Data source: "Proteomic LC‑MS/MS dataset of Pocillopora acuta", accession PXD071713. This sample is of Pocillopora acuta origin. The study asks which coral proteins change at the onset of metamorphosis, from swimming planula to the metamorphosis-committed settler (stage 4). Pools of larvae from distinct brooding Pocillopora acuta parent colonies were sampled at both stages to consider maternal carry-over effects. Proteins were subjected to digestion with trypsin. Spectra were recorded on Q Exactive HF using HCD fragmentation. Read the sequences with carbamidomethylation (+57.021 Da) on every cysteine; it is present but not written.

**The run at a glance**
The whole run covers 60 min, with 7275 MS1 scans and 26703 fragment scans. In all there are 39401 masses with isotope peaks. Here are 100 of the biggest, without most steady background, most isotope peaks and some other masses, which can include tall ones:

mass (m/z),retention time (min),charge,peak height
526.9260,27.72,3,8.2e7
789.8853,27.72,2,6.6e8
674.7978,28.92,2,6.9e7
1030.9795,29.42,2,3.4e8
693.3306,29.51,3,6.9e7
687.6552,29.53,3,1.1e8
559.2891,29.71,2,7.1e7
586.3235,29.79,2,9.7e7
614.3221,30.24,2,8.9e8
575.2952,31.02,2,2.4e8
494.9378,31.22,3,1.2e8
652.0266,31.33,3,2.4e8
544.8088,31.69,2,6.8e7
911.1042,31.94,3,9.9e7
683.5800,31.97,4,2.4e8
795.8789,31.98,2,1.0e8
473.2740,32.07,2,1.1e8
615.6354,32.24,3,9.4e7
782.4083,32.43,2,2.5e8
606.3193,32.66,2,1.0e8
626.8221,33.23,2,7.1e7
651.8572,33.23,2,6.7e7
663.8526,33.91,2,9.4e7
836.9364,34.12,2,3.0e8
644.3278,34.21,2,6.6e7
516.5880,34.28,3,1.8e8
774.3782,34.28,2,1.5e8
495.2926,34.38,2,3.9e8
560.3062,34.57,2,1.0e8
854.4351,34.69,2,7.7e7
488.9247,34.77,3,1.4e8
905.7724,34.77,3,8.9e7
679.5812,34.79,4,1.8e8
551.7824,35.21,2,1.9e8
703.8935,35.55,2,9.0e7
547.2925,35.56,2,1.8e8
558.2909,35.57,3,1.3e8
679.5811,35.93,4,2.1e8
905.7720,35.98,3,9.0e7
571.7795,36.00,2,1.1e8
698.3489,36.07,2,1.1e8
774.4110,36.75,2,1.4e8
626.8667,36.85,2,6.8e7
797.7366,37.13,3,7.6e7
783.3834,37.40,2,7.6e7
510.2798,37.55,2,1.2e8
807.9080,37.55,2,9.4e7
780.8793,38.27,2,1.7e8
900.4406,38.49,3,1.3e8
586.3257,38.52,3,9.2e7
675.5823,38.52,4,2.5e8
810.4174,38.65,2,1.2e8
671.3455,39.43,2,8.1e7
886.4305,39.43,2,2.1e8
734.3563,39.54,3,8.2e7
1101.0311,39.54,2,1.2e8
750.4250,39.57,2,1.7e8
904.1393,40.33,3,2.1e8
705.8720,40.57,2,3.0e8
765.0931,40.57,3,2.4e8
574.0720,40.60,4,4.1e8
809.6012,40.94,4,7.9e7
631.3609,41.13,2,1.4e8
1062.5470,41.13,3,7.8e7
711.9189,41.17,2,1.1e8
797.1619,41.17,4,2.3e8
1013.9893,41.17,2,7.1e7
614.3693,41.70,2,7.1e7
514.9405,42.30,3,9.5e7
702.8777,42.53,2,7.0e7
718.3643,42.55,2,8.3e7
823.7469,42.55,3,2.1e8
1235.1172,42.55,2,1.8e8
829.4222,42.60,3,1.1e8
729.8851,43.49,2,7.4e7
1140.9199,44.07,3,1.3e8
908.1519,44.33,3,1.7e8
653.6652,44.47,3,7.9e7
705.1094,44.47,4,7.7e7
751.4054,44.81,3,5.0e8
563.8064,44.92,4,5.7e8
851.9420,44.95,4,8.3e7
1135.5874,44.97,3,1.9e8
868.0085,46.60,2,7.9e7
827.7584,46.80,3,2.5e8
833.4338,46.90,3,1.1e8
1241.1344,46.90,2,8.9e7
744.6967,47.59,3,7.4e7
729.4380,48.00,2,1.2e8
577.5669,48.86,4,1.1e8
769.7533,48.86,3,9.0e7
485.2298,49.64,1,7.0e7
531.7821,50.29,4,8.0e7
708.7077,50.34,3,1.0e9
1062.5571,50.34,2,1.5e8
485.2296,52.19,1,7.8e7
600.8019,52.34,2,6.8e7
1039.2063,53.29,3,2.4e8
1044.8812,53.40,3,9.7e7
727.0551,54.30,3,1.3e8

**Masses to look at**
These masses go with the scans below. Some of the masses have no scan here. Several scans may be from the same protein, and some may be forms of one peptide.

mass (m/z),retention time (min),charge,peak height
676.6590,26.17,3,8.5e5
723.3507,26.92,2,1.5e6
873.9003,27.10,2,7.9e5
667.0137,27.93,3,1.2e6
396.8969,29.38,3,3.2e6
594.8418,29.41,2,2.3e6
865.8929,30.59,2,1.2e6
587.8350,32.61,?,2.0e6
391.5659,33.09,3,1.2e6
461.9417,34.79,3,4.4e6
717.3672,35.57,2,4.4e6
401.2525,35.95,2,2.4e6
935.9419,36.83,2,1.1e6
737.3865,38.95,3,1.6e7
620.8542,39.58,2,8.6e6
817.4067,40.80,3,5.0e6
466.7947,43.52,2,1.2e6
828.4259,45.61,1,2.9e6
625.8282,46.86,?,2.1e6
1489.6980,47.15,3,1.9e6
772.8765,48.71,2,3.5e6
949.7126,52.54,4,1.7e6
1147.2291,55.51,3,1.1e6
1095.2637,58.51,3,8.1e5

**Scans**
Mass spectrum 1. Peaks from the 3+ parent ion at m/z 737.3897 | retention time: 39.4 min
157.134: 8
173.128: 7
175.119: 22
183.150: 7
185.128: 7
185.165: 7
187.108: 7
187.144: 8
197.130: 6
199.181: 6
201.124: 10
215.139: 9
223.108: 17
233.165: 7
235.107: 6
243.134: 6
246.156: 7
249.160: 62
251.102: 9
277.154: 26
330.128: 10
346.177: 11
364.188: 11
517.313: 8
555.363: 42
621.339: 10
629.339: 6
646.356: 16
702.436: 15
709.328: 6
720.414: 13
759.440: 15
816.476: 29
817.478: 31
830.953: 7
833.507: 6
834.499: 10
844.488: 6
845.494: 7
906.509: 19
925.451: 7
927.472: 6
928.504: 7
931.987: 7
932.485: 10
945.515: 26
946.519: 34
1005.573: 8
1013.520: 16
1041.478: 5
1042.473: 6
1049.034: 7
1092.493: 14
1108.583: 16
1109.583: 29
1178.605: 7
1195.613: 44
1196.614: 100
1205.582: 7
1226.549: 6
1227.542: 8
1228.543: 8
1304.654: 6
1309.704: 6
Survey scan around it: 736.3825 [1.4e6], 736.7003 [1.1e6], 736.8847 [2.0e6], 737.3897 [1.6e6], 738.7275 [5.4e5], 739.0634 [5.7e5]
Peptide call: LAYSDQREEIVFLETQLR 99%
From: Coronin (pdam_00017914, A0A3M6TD54, Pocillopora damicornis)
Fragment annotation:
157.13 → a2
175.12 → y1
185.13 → b2
517.31 → y4
646.36 → y5
759.44 → y6
830.95 → y13++
906.51 → y7
931.99 → y15++
932.49 → y15++ 13C
1005.57 → y8
1013.52 → y16++
1049.03 → y17++
1092.49 → b9
1205.58 → b10
1304.65 → b11

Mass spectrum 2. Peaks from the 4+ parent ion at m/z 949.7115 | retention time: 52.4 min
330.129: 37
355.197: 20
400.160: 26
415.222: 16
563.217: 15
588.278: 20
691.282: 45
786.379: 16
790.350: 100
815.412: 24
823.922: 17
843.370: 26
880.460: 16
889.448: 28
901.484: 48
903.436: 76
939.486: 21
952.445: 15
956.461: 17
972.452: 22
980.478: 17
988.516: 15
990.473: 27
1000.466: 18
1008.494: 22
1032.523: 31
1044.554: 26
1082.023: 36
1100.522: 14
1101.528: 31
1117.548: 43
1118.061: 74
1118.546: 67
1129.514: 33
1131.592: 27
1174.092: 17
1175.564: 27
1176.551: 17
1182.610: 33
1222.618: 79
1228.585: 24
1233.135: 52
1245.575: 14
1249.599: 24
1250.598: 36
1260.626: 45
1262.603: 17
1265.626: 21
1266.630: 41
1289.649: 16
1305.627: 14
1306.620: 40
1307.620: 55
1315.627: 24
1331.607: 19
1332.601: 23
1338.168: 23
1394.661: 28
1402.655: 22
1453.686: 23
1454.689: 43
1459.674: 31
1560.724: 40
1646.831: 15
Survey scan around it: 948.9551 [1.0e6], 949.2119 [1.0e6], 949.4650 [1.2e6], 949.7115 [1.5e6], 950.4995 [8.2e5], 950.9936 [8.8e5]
Peptide call: DFHYQVLSQGSSPLAFLEEHIENYVECVKEPK picked at isotope +3 99%
From: Uncharacterized protein (pdam_00004749, A0A3M6UEH4, Pocillopora damicornis)
Fragment annotation:
355.20 → y3-H2O
400.16 → b3
563.22 → b4
588.28 → b10++
691.28 → b5
790.35 → b6
815.41 → y20+++
889.45 → y7
903.44 → b7
972.45 → b8-H2O
988.52 → y8
990.47 → b8
1008.49 → y16++
1082.02 → y17++
1100.52 → b9-H2O
1101.53 → b9-H2O 13C
1117.55 → y18++
1118.55 → b9
1174.09 → y19++
1175.56 → b10
1222.62 → y20++
1245.58 → b11-NH3
1262.60 → b11
1265.63 → y10
1266.63 → y10 13C
1331.61 → b12-H2O
1332.60 → b12-NH3
1338.17 → y23++
1394.66 → y11

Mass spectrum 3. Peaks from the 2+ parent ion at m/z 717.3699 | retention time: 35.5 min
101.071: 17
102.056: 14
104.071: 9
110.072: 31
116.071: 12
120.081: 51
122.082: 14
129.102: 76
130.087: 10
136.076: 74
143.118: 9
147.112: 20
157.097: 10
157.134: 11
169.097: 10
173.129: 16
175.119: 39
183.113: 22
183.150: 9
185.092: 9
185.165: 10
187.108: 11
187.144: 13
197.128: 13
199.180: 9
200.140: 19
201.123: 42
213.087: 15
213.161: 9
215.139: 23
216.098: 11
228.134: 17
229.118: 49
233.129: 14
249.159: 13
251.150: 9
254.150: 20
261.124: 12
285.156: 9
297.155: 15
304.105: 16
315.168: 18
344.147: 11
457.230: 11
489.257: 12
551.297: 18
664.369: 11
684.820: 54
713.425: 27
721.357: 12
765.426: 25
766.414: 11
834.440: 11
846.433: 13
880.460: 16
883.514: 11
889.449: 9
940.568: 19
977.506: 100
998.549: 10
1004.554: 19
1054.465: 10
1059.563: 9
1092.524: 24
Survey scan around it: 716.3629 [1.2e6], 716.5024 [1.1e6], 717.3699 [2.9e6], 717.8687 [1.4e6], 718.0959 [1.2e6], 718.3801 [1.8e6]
Peptide call: LDIDPDTITFQR 99%
From: C-1-tetrahydrofolate synthase, cytoplasmic (PMEA_00015799, A0AAU9X235, Pocillopora meandrina)
Fragment annotation:
101.07 → imm(Q)
120.08 → imm(F)
175.12 → y1
201.12 → a2
229.12 → b2
344.15 → int(DID)
457.23 → b4
489.26 → y8++
551.30 → y4
765.43 → y6
880.46 → y7
977.51 → y8
1092.52 → y9

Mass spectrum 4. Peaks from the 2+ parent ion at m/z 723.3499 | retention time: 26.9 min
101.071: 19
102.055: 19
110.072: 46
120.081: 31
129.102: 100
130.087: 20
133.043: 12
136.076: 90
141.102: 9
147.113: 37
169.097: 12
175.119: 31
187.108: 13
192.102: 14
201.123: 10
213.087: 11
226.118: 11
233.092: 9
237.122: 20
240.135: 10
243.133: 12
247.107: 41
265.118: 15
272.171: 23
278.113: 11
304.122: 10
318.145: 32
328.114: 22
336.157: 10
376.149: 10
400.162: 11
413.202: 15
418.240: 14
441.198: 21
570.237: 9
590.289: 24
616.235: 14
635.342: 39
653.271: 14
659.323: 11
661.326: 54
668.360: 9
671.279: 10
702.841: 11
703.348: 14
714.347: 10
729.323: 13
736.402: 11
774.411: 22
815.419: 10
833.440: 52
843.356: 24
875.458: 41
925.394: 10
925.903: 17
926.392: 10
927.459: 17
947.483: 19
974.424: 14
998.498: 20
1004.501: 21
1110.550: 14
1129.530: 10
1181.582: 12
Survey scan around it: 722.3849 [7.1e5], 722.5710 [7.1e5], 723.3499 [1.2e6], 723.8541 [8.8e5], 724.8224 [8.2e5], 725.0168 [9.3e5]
Peptide call: YTAYNPTPDYIK 99%
From: Uncharacterized protein (pdam_00004749, A0A3M6UEH4, Pocillopora damicornis)
Fragment annotation:
129.10 → y1-H2O
130.09 → y1-NH3
136.08 → imm(Y)
147.11 → y1
237.12 → a2
247.11 → b2-H2O
265.12 → b2
318.15 → b3-H2O
336.16 → b3
376.15 → int(PDY)
635.34 → y5
714.35 → precursor-H2O++
815.42 → y7-H2O
833.44 → y7
947.48 → y8
1110.55 → y9
1181.58 → y10

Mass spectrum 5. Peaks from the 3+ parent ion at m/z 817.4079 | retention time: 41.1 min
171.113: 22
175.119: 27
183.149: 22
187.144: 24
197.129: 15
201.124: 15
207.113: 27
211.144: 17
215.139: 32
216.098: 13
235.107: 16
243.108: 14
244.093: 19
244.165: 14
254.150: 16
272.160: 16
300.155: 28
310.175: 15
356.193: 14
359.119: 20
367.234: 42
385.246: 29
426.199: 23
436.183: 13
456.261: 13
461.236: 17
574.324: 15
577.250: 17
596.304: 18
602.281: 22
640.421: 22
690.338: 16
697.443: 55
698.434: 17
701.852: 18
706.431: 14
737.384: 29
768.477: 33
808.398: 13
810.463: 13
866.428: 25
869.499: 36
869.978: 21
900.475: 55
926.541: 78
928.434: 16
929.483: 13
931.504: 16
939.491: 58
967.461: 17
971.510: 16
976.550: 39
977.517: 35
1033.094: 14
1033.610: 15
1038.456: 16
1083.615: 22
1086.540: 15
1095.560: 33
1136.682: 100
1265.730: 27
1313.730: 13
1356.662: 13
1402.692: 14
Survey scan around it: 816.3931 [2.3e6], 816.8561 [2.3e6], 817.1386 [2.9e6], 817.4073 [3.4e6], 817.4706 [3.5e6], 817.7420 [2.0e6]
Peptide call: IGEIFIHLSSEETQEYLENAK 90%
From: Prefoldin subunit 4 (PMEA_00000960, A0AAU9VLQ5, Pocillopora meandrina)
Fragment annotation:
171.11 → b2
201.12 → y2-NH3
272.16 → a3
300.16 → b3
461.24 → y4
574.32 → y5
737.38 → y6
810.46 → b7
866.43 → y7

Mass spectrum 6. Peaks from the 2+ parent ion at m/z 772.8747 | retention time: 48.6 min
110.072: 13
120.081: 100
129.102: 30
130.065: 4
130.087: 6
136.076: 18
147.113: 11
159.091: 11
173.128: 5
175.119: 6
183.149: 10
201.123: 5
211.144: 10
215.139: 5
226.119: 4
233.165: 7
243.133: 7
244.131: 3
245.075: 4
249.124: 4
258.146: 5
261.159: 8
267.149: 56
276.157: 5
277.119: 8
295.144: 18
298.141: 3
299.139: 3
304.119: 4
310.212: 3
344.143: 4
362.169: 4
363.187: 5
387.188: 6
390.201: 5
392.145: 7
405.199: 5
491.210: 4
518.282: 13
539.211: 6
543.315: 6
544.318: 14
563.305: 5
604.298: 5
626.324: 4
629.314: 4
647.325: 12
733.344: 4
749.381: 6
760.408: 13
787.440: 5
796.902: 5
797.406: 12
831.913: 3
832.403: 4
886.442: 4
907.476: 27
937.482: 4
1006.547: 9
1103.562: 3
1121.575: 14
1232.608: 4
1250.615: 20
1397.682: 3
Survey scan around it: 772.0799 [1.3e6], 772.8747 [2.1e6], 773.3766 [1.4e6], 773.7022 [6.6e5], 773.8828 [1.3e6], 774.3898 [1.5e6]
Peptide call: FFEDVFLELEEK 90%
From: C3H1-type domain-containing protein (pdam_00014534, A0A3M6V413, Pocillopora damicornis)
Fragment annotation:
120.08 → imm(F)
129.10 → y1-H2O
130.09 → y1-NH3
147.11 → y1
215.14 → int(LE-CO)
233.17 → int(FL-CO)
243.13 → int(LE)
245.08 → int(ED)
249.12 → int(FE-CO)
258.15 → y2-H2O
261.16 → int(FL)
267.15 → a2
276.16 → y2
277.12 → int(FE)
295.14 → b2
344.14 → int(EDV)
362.17 → int(DVF)
387.19 → y3-H2O
390.20 → int(FLE)
392.15 → int(FED)
405.20 → y3
491.21 → int(FEDV)
518.28 → y4
539.21 → b4
629.31 → y5-H2O
647.33 → y5
760.41 → y6
907.48 → y7
1006.55 → y8
1103.56 → y9-H2O
1121.58 → y9
1232.61 → y10-H2O
1250.62 → y10
1397.68 → y11

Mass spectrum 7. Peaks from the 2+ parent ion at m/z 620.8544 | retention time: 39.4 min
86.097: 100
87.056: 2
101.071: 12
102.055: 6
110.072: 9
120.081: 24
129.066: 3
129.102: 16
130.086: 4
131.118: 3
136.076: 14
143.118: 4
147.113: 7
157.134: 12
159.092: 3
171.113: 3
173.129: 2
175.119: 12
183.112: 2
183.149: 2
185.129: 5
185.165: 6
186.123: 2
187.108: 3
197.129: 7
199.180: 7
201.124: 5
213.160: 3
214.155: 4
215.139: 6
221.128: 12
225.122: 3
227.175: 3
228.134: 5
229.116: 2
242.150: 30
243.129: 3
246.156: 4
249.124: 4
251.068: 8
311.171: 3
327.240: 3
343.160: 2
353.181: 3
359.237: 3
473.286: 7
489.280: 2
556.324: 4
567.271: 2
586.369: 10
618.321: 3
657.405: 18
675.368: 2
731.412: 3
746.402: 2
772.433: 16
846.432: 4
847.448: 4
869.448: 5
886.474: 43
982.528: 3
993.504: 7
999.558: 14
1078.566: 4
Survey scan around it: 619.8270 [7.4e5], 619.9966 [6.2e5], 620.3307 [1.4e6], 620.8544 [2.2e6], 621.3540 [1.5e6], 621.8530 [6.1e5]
Peptide call: AGLLNDALNLAR 99%
From: Aminopeptidase (pdam_00010538, A0A3M6V568, Pocillopora damicornis)
Fragment annotation:
86.10 → imm(L/I)
87.06 → imm(N)
101.07 → a2
129.07 → b2
143.12 → int(GL-CO)
157.13 → int(AL-CO)
171.11 → int(GL)
175.12 → y1
185.13 → int(AL)
199.18 → int(LL-CO)
214.16 → a3
227.18 → int(LL)
228.13 → int(LN)
242.15 → b3
246.16 → y2
343.16 → int(LND)
359.24 → y3
473.29 → y4
586.37 → y5
657.41 → y6
772.43 → y7
869.45 → y8-NH3
886.47 → y8
982.53 → y9-NH3
999.56 → y9

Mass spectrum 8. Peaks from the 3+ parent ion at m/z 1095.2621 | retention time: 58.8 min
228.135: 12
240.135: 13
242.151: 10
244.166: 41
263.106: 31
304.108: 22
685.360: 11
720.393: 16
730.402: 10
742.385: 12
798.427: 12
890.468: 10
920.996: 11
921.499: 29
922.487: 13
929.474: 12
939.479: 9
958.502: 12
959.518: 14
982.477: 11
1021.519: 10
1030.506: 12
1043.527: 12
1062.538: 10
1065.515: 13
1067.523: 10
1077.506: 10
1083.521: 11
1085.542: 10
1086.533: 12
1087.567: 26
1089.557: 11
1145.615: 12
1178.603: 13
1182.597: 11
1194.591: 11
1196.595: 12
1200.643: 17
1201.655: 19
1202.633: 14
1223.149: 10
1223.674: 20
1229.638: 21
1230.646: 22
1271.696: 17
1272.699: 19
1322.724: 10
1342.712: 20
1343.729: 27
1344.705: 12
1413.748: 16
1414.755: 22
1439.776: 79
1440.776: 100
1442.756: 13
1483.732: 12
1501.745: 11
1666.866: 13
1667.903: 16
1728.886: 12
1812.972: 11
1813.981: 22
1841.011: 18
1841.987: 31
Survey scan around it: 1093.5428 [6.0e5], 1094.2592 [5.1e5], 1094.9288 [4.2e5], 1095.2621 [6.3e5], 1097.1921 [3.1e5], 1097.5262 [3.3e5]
Peptide call: no confident match

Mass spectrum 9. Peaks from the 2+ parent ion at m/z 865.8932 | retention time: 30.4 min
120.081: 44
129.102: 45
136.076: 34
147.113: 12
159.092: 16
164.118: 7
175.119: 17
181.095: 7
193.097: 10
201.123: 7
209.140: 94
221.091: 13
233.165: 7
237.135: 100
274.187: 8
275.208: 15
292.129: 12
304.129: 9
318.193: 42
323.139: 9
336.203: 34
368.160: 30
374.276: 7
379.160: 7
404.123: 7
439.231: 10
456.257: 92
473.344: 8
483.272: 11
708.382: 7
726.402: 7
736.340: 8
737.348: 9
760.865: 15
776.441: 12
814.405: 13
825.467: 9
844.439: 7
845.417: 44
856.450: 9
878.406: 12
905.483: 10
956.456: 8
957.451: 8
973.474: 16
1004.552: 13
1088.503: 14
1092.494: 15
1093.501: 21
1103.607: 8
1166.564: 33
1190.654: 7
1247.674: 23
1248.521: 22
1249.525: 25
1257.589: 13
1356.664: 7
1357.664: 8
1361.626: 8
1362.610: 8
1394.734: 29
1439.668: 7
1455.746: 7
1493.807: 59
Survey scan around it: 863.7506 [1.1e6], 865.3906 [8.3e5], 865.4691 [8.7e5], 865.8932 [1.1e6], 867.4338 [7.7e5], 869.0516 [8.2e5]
Peptide call: YQSWPGQSTAYMVGR 80%
From: Uncharacterized protein (pdam_00004749, A0A3M6UEH4, Pocillopora damicornis), if the peptide is right
Fragment annotation:
136.08 → imm(Y)
159.09 → imm(W)
175.12 → y1
292.13 → b2
379.16 → b3
1166.56 → y11
1439.67 → y13
Looks chimeric with: HVVFGSVVEGMDVVKK [z=2] - y1 147.11, b2 237.14, y2 275.21, b3 336.20, y3 374.28, y4 473.34, b4 483.27, b8 825.47, y8 905.48, y10 1103.61, y12 1247.67, b12 1257.59, b13 1356.66, y13 1394.73, y14 1493.81

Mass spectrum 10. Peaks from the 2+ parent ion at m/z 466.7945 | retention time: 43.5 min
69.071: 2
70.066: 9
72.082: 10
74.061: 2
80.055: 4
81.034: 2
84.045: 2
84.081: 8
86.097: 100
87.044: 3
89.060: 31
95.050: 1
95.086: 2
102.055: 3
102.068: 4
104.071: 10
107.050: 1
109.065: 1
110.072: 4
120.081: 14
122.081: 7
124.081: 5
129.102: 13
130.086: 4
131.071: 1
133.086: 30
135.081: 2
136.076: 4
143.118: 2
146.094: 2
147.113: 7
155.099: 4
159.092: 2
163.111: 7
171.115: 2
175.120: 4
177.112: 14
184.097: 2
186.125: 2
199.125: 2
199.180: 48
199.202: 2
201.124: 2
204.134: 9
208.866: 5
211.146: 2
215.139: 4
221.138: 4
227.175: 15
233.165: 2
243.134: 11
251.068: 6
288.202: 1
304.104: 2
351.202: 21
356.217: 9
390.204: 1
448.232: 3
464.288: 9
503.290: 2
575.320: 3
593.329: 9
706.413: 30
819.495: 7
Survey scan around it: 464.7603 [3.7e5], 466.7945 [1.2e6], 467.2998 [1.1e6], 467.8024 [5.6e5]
Peptide call: LLLEIFGK 99%
From: EF-hand domain-containing protein (pdam_00018599, A0A3M6UMF0, Pocillopora damicornis)
Fragment annotation:
84.05 → imm(E-H2O)
84.08 → imm(K-NH3)
86.10 → imm(L/I)
102.06 → imm(E)
120.08 → imm(F)
129.10 → y1-H2O
130.09 → y1-NH3
147.11 → y1
186.13 → y2-H2O
199.18 → a2
204.13 → y2
215.14 → int(LE-CO)
227.18 → b2
243.13 → int(LE)
351.20 → y3
356.22 → int(LLE)
390.20 → int(EIF)
464.29 → y4
503.29 → int(LEIF)
575.32 → y5-H2O
593.33 → y5
706.41 → y6
819.50 → y7

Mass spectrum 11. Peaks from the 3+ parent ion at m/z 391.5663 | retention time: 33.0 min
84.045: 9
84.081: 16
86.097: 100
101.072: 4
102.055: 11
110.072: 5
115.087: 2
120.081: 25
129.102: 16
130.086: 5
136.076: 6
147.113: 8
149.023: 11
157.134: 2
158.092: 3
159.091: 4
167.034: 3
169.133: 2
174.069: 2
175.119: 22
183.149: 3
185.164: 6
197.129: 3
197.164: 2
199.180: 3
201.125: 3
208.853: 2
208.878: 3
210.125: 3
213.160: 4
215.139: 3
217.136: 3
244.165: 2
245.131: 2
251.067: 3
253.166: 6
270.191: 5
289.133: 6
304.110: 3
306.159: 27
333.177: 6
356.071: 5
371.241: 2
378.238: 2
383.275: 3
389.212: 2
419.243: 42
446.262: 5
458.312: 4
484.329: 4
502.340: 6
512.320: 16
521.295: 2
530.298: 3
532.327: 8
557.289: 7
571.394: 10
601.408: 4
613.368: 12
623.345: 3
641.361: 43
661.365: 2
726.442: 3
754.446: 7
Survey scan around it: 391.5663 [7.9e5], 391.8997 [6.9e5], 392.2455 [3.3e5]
Peptide call: IRLEEIIMR 99%
From: Uncharacterized protein (pdam_00004749, A0A3M6UEH4, Pocillopora damicornis)
Fragment annotation:
84.05 → imm(E-H2O)
86.10 → imm(L/I)
102.06 → imm(E)
158.09 → y1-NH3
175.12 → y1
210.13 → y3++
217.14 → int(IM-CO)
245.13 → int(IM)
253.17 → b2-NH3
270.19 → b2
289.13 → y2-NH3
306.16 → y2
383.28 → b3
419.24 → y3
512.32 → b4
521.30 → y8-H2O++
530.30 → y8++
532.33 → y4
613.37 → a5
623.35 → b5-H2O
641.36 → b5
661.37 → y5
754.45 → b6
Looks chimeric with: KLFLVQLGEK [z=3] - y1 147.11, y3 333.18, y4 446.26, b4 502.34, b5 601.41

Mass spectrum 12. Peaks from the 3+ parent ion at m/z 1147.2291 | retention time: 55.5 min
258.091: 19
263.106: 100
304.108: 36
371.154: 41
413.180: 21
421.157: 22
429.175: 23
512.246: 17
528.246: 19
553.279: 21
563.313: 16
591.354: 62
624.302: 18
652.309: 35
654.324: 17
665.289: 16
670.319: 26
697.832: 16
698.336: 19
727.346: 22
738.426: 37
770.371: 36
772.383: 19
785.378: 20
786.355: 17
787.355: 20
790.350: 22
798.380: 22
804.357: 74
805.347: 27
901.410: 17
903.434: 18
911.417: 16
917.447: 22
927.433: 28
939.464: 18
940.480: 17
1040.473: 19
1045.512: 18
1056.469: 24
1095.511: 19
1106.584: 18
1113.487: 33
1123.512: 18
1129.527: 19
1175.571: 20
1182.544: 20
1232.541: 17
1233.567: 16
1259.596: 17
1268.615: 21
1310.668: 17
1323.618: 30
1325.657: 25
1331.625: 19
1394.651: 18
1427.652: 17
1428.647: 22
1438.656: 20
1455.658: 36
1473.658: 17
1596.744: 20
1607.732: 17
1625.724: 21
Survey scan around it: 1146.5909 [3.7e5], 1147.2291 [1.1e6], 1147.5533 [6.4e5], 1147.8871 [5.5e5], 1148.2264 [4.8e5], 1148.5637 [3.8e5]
Peptide call: DFHYQVLSQGSSPLAFLEEHIENYVECVK picked at isotope +1 45%
From: Uncharacterized protein (pdam_00004749, A0A3M6UEH4, Pocillopora damicornis), if the peptide is right
Fragment annotation:
263.11 → b2
790.35 → b6
903.43 → b7
911.42 → y7
1040.47 → y8
1045.51 → y17++
1175.57 → b10
1259.60 → y22-H2O++
1268.62 → y22++
1331.63 → b12-H2O
1394.65 → b24-NH3++
1428.65 → b13-H2O

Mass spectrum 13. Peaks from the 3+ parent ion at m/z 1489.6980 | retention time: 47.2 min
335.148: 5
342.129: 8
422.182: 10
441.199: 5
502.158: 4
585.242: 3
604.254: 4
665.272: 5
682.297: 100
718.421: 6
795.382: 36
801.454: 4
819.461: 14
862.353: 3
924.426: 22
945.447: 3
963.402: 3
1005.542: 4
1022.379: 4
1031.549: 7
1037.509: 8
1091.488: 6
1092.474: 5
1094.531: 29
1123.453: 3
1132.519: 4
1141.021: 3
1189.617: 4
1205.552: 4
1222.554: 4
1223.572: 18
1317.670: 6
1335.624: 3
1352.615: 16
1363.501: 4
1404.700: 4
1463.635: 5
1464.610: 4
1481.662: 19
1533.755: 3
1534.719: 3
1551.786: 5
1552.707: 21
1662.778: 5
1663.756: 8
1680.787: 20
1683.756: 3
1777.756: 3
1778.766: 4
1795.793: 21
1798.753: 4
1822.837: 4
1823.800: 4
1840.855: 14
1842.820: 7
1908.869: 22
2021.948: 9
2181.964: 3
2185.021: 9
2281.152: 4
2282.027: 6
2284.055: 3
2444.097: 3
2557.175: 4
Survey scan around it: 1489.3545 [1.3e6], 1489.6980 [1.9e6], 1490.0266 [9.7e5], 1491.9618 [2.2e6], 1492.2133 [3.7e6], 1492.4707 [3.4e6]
Peptide call: no reliable match

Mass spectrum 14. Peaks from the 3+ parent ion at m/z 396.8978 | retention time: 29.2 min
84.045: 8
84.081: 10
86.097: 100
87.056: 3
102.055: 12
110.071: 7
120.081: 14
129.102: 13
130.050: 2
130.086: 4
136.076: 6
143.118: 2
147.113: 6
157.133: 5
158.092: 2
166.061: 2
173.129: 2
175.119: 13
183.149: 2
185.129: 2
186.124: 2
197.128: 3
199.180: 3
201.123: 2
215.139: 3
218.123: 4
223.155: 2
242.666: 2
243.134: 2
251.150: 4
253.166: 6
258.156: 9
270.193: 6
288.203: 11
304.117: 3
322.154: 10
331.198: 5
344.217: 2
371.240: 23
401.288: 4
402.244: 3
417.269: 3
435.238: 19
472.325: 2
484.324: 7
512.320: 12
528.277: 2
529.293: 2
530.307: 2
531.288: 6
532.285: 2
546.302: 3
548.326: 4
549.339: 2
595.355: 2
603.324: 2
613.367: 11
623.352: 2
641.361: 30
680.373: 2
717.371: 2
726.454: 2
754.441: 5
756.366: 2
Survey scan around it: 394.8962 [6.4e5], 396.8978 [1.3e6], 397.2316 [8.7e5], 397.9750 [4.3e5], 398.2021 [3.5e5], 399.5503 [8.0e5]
Compared with scan 11, this peptide measures about 15.99 Da heavier. Recurring here: that scan's b2, b4, b5, b6 and y1. Moved by the same mass, divided by the ion's charge: scan 11's y2 to 322.15, y3 to 435.24, y3++ to 218.12, y4 to 548.33.
Peptide call: IRLEEIIM[Oxidation]R 99%
From: Uncharacterized protein (pdam_00004749, A0A3M6UEH4, Pocillopora damicornis)
Fragment annotation:
84.05 → imm(E-H2O)
86.10 → imm(L/I)
102.06 → imm(E)
158.09 → y1-NH3
175.12 → y1
186.12 → y3-CH4SO++
215.14 → int(LE-CO)
218.12 → y3++
243.13 → int(LE)
253.17 → b2-NH3
258.16 → y2-CH4SO
270.19 → b2
322.15 → y2
371.24 → y3-CH4SO
435.24 → y3
484.32 → a4
512.32 → b4
528.28 → int(RLEE)
529.29 → y8-H2O++
548.33 → y4
613.37 → a5
623.35 → b5-H2O
641.36 → b5
726.45 → a6
754.44 → b6

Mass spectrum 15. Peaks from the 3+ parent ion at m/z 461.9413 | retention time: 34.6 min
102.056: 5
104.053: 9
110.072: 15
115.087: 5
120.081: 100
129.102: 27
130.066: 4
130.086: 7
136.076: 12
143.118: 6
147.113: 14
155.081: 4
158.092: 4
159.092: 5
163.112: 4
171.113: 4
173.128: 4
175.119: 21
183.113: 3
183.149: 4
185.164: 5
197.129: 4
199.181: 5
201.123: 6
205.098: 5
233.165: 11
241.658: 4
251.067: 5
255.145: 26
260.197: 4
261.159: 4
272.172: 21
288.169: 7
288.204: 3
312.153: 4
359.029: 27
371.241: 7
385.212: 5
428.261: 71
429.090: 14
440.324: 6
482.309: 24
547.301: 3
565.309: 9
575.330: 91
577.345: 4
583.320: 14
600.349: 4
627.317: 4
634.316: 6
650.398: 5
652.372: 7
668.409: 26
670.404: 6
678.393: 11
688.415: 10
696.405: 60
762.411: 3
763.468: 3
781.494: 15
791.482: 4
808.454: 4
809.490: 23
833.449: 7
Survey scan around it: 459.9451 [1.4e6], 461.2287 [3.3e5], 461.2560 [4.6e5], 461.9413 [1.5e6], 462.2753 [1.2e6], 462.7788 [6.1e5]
Peptide call: EVRPTLIFGVPR 99%
From: long-chain-fatty-acid--CoA ligase (pdam_00000027, A0A3M6UX22, Pocillopora damicornis)
Fragment annotation:
102.06 → a1
120.08 → imm(F)
158.09 → y1-NH3
175.12 → y1
197.13 → int(VP)
201.12 → a2
205.10 → int(FG)
233.17 → int(IF-CO)
255.15 → y2-NH3
261.16 → int(IF)
272.17 → y2
288.17 → y5++
371.24 → y3
428.26 → y4
565.31 → b5-H2O
575.33 → y5
583.32 → b5
668.41 → a6
678.39 → b6-H2O
688.42 → y6
696.41 → b6
781.49 → a7
791.48 → b7-H2O
809.49 → b7

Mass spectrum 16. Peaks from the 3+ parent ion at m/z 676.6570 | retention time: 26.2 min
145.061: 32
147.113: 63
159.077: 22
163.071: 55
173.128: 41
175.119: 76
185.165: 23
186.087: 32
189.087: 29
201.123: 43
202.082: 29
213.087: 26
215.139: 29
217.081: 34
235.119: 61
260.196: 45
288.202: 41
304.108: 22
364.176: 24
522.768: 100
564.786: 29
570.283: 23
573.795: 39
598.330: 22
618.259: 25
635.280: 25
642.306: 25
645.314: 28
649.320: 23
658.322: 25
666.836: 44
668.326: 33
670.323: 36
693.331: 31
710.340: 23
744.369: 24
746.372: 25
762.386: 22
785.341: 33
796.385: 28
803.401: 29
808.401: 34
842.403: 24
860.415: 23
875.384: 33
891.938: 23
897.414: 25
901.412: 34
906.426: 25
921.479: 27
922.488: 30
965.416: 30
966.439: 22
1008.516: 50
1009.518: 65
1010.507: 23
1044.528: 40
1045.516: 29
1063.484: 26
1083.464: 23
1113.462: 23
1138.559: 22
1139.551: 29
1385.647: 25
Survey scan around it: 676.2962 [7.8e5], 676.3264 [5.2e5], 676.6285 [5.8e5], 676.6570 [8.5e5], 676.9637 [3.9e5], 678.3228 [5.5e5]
Peptide call: HPFM[Oxidation]LPQ[Deamidated]DPDASREEIK picked at isotope +1 65%
From: Uncharacterized protein (pdam_00004749, A0A3M6UEH4, Pocillopora damicornis), if the peptide is right
Fragment annotation:
147.11 → y1
235.12 → b2
260.20 → y2
364.18 → b3-H2O
522.77 → y9++
642.31 → b5
670.32 → precursor-H2O+++
693.33 → y12++
875.38 → b15-H2O++
965.42 → b8-H2O
1044.53 → y9
1385.65 → y12

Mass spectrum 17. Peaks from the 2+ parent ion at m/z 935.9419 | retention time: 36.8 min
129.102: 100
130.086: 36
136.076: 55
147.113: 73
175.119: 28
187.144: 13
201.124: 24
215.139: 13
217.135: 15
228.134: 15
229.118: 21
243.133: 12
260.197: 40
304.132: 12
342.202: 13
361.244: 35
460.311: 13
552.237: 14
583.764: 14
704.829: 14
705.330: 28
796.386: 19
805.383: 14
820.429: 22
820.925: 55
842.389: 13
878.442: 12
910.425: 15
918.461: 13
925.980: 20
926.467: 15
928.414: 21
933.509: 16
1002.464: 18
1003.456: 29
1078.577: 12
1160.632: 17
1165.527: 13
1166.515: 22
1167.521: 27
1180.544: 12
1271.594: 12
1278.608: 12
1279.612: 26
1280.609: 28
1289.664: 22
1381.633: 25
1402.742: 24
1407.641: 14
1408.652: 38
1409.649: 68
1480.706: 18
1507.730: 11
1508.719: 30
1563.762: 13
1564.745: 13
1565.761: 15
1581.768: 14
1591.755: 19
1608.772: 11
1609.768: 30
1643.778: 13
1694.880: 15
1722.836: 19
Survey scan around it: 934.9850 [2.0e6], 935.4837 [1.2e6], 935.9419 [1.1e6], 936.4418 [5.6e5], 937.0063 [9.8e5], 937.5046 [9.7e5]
Peptide call: no peptide assigned

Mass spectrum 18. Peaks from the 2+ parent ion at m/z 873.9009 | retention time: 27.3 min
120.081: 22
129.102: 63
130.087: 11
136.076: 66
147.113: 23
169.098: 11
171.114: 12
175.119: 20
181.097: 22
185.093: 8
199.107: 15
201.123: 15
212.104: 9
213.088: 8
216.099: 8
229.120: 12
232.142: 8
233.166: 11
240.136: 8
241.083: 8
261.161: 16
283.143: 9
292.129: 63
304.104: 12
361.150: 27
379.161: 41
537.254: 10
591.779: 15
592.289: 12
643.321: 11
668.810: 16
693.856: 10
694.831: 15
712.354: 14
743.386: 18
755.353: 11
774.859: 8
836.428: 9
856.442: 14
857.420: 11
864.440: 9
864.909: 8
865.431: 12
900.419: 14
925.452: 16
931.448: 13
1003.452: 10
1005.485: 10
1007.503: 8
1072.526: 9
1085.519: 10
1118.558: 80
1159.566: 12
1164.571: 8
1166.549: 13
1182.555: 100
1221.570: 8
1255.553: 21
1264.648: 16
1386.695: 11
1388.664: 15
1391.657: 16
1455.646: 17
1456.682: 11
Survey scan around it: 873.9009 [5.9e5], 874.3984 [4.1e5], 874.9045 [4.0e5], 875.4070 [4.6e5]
Peptide call: YQSWPGQSTAYM[Oxidation]VGR 99%
From: Uncharacterized protein (pdam_00004749, A0A3M6UEH4, Pocillopora damicornis)
Fragment annotation:
136.08 → imm(Y)
175.12 → y1
232.14 → y2
292.13 → b2
361.15 → b3-H2O
379.16 → b3
591.78 → y11++
712.35 → y6
836.43 → y8-CH4SO
864.91 → precursor-H2O++
900.42 → y8
1085.52 → y10
1118.56 → y11-CH4SO
1182.56 → y11
1455.65 → y13

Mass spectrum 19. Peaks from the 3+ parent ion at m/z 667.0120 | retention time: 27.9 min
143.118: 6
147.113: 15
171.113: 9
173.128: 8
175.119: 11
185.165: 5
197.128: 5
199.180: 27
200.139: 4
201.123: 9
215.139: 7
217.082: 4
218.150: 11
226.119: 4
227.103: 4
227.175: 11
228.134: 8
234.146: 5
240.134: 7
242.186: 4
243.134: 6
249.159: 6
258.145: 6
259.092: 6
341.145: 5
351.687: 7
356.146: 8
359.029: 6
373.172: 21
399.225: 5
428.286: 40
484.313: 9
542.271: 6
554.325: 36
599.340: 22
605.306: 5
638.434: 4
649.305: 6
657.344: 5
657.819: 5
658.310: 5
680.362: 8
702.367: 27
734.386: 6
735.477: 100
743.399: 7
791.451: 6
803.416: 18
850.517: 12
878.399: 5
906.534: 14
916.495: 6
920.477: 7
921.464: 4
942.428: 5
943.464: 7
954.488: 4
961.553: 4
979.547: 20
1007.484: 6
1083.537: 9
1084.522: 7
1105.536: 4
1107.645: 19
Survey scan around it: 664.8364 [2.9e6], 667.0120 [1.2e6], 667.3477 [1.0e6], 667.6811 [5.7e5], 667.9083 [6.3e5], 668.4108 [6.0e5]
Peptide call: LGIDKTDPNELTPEEISK 99%
From: C-1-tetrahydrofolate synthase, cytoplasmic (PMEA_00015799, A0AAU9X235, Pocillopora meandrina)
Fragment annotation:
143.12 → a2
147.11 → y1
171.11 → b2
234.15 → y2
351.69 → y6++
399.23 → b4
542.27 → b10++
605.31 → y5
702.37 → y6
743.40 → b7
803.42 → y7
916.50 → y8
943.46 → y17++
954.49 → b9
1083.54 → b10

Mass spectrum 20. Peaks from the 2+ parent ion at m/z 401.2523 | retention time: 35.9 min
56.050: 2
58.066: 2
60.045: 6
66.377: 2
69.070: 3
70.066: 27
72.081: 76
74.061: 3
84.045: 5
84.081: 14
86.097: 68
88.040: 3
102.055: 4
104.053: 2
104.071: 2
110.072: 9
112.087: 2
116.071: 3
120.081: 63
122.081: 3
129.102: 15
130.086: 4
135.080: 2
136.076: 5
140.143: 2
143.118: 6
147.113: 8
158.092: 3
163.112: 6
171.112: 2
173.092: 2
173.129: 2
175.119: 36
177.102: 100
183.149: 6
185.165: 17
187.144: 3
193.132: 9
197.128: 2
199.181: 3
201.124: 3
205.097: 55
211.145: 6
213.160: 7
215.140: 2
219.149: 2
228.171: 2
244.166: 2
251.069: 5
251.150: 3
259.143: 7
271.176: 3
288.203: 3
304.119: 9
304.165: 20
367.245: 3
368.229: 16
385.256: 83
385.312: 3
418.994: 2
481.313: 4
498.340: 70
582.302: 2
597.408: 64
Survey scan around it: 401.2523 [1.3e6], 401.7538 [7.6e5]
Peptide call: GFVLPIR 99%
From: C-1-tetrahydrofolate synthase, cytoplasmic (PMEA_00015799, A0AAU9X235, Pocillopora meandrina)
Fragment annotation:
70.07 → imm(P)
72.08 → imm(V)
86.10 → imm(L/I)
112.09 → imm(R-NH3)
120.08 → imm(F)
158.09 → y1-NH3
175.12 → y1
177.10 → a2
183.15 → int(LP-CO)
185.17 → int(VL-CO)
205.10 → b2
211.15 → int(LP)
213.16 → int(VL)
271.18 → y2-NH3
288.20 → y2
304.17 → b3
367.25 → y3-H2O
368.23 → y3-NH3
385.26 → y3
481.31 → y4-NH3
498.34 → y4
597.41 → y5

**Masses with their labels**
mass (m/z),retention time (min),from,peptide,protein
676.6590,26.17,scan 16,HPFM[Oxidation]LPQ[Deamidated]DPDASREEIK picked at isotope +1 (uncertain),"Uncharacterized protein (A0A3M6UEH4), if the peptide is right"
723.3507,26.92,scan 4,YTAYNPTPDYIK,Uncharacterized protein (A0A3M6UEH4)
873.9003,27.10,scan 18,YQSWPGQSTAYM[Oxidation]VGR,Uncharacterized protein (A0A3M6UEH4)
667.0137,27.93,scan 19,LGIDKTDPNELTPEEISK,"C-1-tetrahydrofolate synthase, cytoplasmic (A0AAU9X235)"
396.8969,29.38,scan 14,IRLEEIIM[Oxidation]R,Uncharacterized protein (A0A3M6UEH4)
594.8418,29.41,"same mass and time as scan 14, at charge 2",IRLEEIIM[Oxidation]R,Uncharacterized protein (A0A3M6UEH4)
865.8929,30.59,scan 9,YQSWPGQSTAYMVGR (uncertain),"Uncharacterized protein (A0A3M6UEH4), if the peptide is right"
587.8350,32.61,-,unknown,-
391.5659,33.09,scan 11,IRLEEIIMR,Uncharacterized protein (A0A3M6UEH4)
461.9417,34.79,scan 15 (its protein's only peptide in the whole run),EVRPTLIFGVPR,long-chain-fatty-acid--CoA ligase (A0A3M6UX22) (rests on one peptide)
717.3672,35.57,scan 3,LDIDPDTITFQR,"C-1-tetrahydrofolate synthase, cytoplasmic (A0AAU9X235)"
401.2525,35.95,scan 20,GFVLPIR,"C-1-tetrahydrofolate synthase, cytoplasmic (A0AAU9X235)"
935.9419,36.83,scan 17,unknown,-
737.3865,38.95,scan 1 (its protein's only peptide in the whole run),LAYSDQREEIVFLETQLR,Coronin (A0A3M6TD54) (rests on one peptide)
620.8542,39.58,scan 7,AGLLNDALNLAR,Aminopeptidase (A0A3M6V568)
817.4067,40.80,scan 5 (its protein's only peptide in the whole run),IGEIFIHLSSEETQEYLENAK,Prefoldin subunit 4 (A0AAU9VLQ5) (rests on one peptide)
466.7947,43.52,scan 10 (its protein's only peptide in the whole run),LLLEIFGK,EF-hand domain-containing protein (A0A3M6UMF0) (rests on one peptide)
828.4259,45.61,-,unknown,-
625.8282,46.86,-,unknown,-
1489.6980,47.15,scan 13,unknown,-
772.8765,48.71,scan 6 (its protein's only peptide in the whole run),FFEDVFLELEEK,C3H1-type domain-containing protein (A0A3M6V413) (rests on one peptide)
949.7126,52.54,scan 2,DFHYQVLSQGSSPLAFLEEHIENYVECVKEPK picked at isotope +3,Uncharacterized protein (A0A3M6UEH4)
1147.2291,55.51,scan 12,DFHYQVLSQGSSPLAFLEEHIENYVECVK picked at isotope +1 (only a guess),"Uncharacterized protein (A0A3M6UEH4), if the peptide is right"
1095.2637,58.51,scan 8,unknown,-

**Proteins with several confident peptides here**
- Scans 2, 4, 11, 14 and 18: 4 peptides of Uncharacterized protein (pdam_00004749, A0A3M6UEH4, Pocillopora damicornis). These scans cover residues 72-80, 108-119, 726-740 and 762-793 of its 830 residues. Scans 9, 12 and 16 may belong here too.
- Scans 3, 19 and 20: 3 peptides of C-1-tetrahydrofolate synthase, cytoplasmic (PMEA_00015799, A0AAU9X235, Pocillopora meandrina). These scans cover residues 504-521, 525-536 and 887-893 of its 939 residues.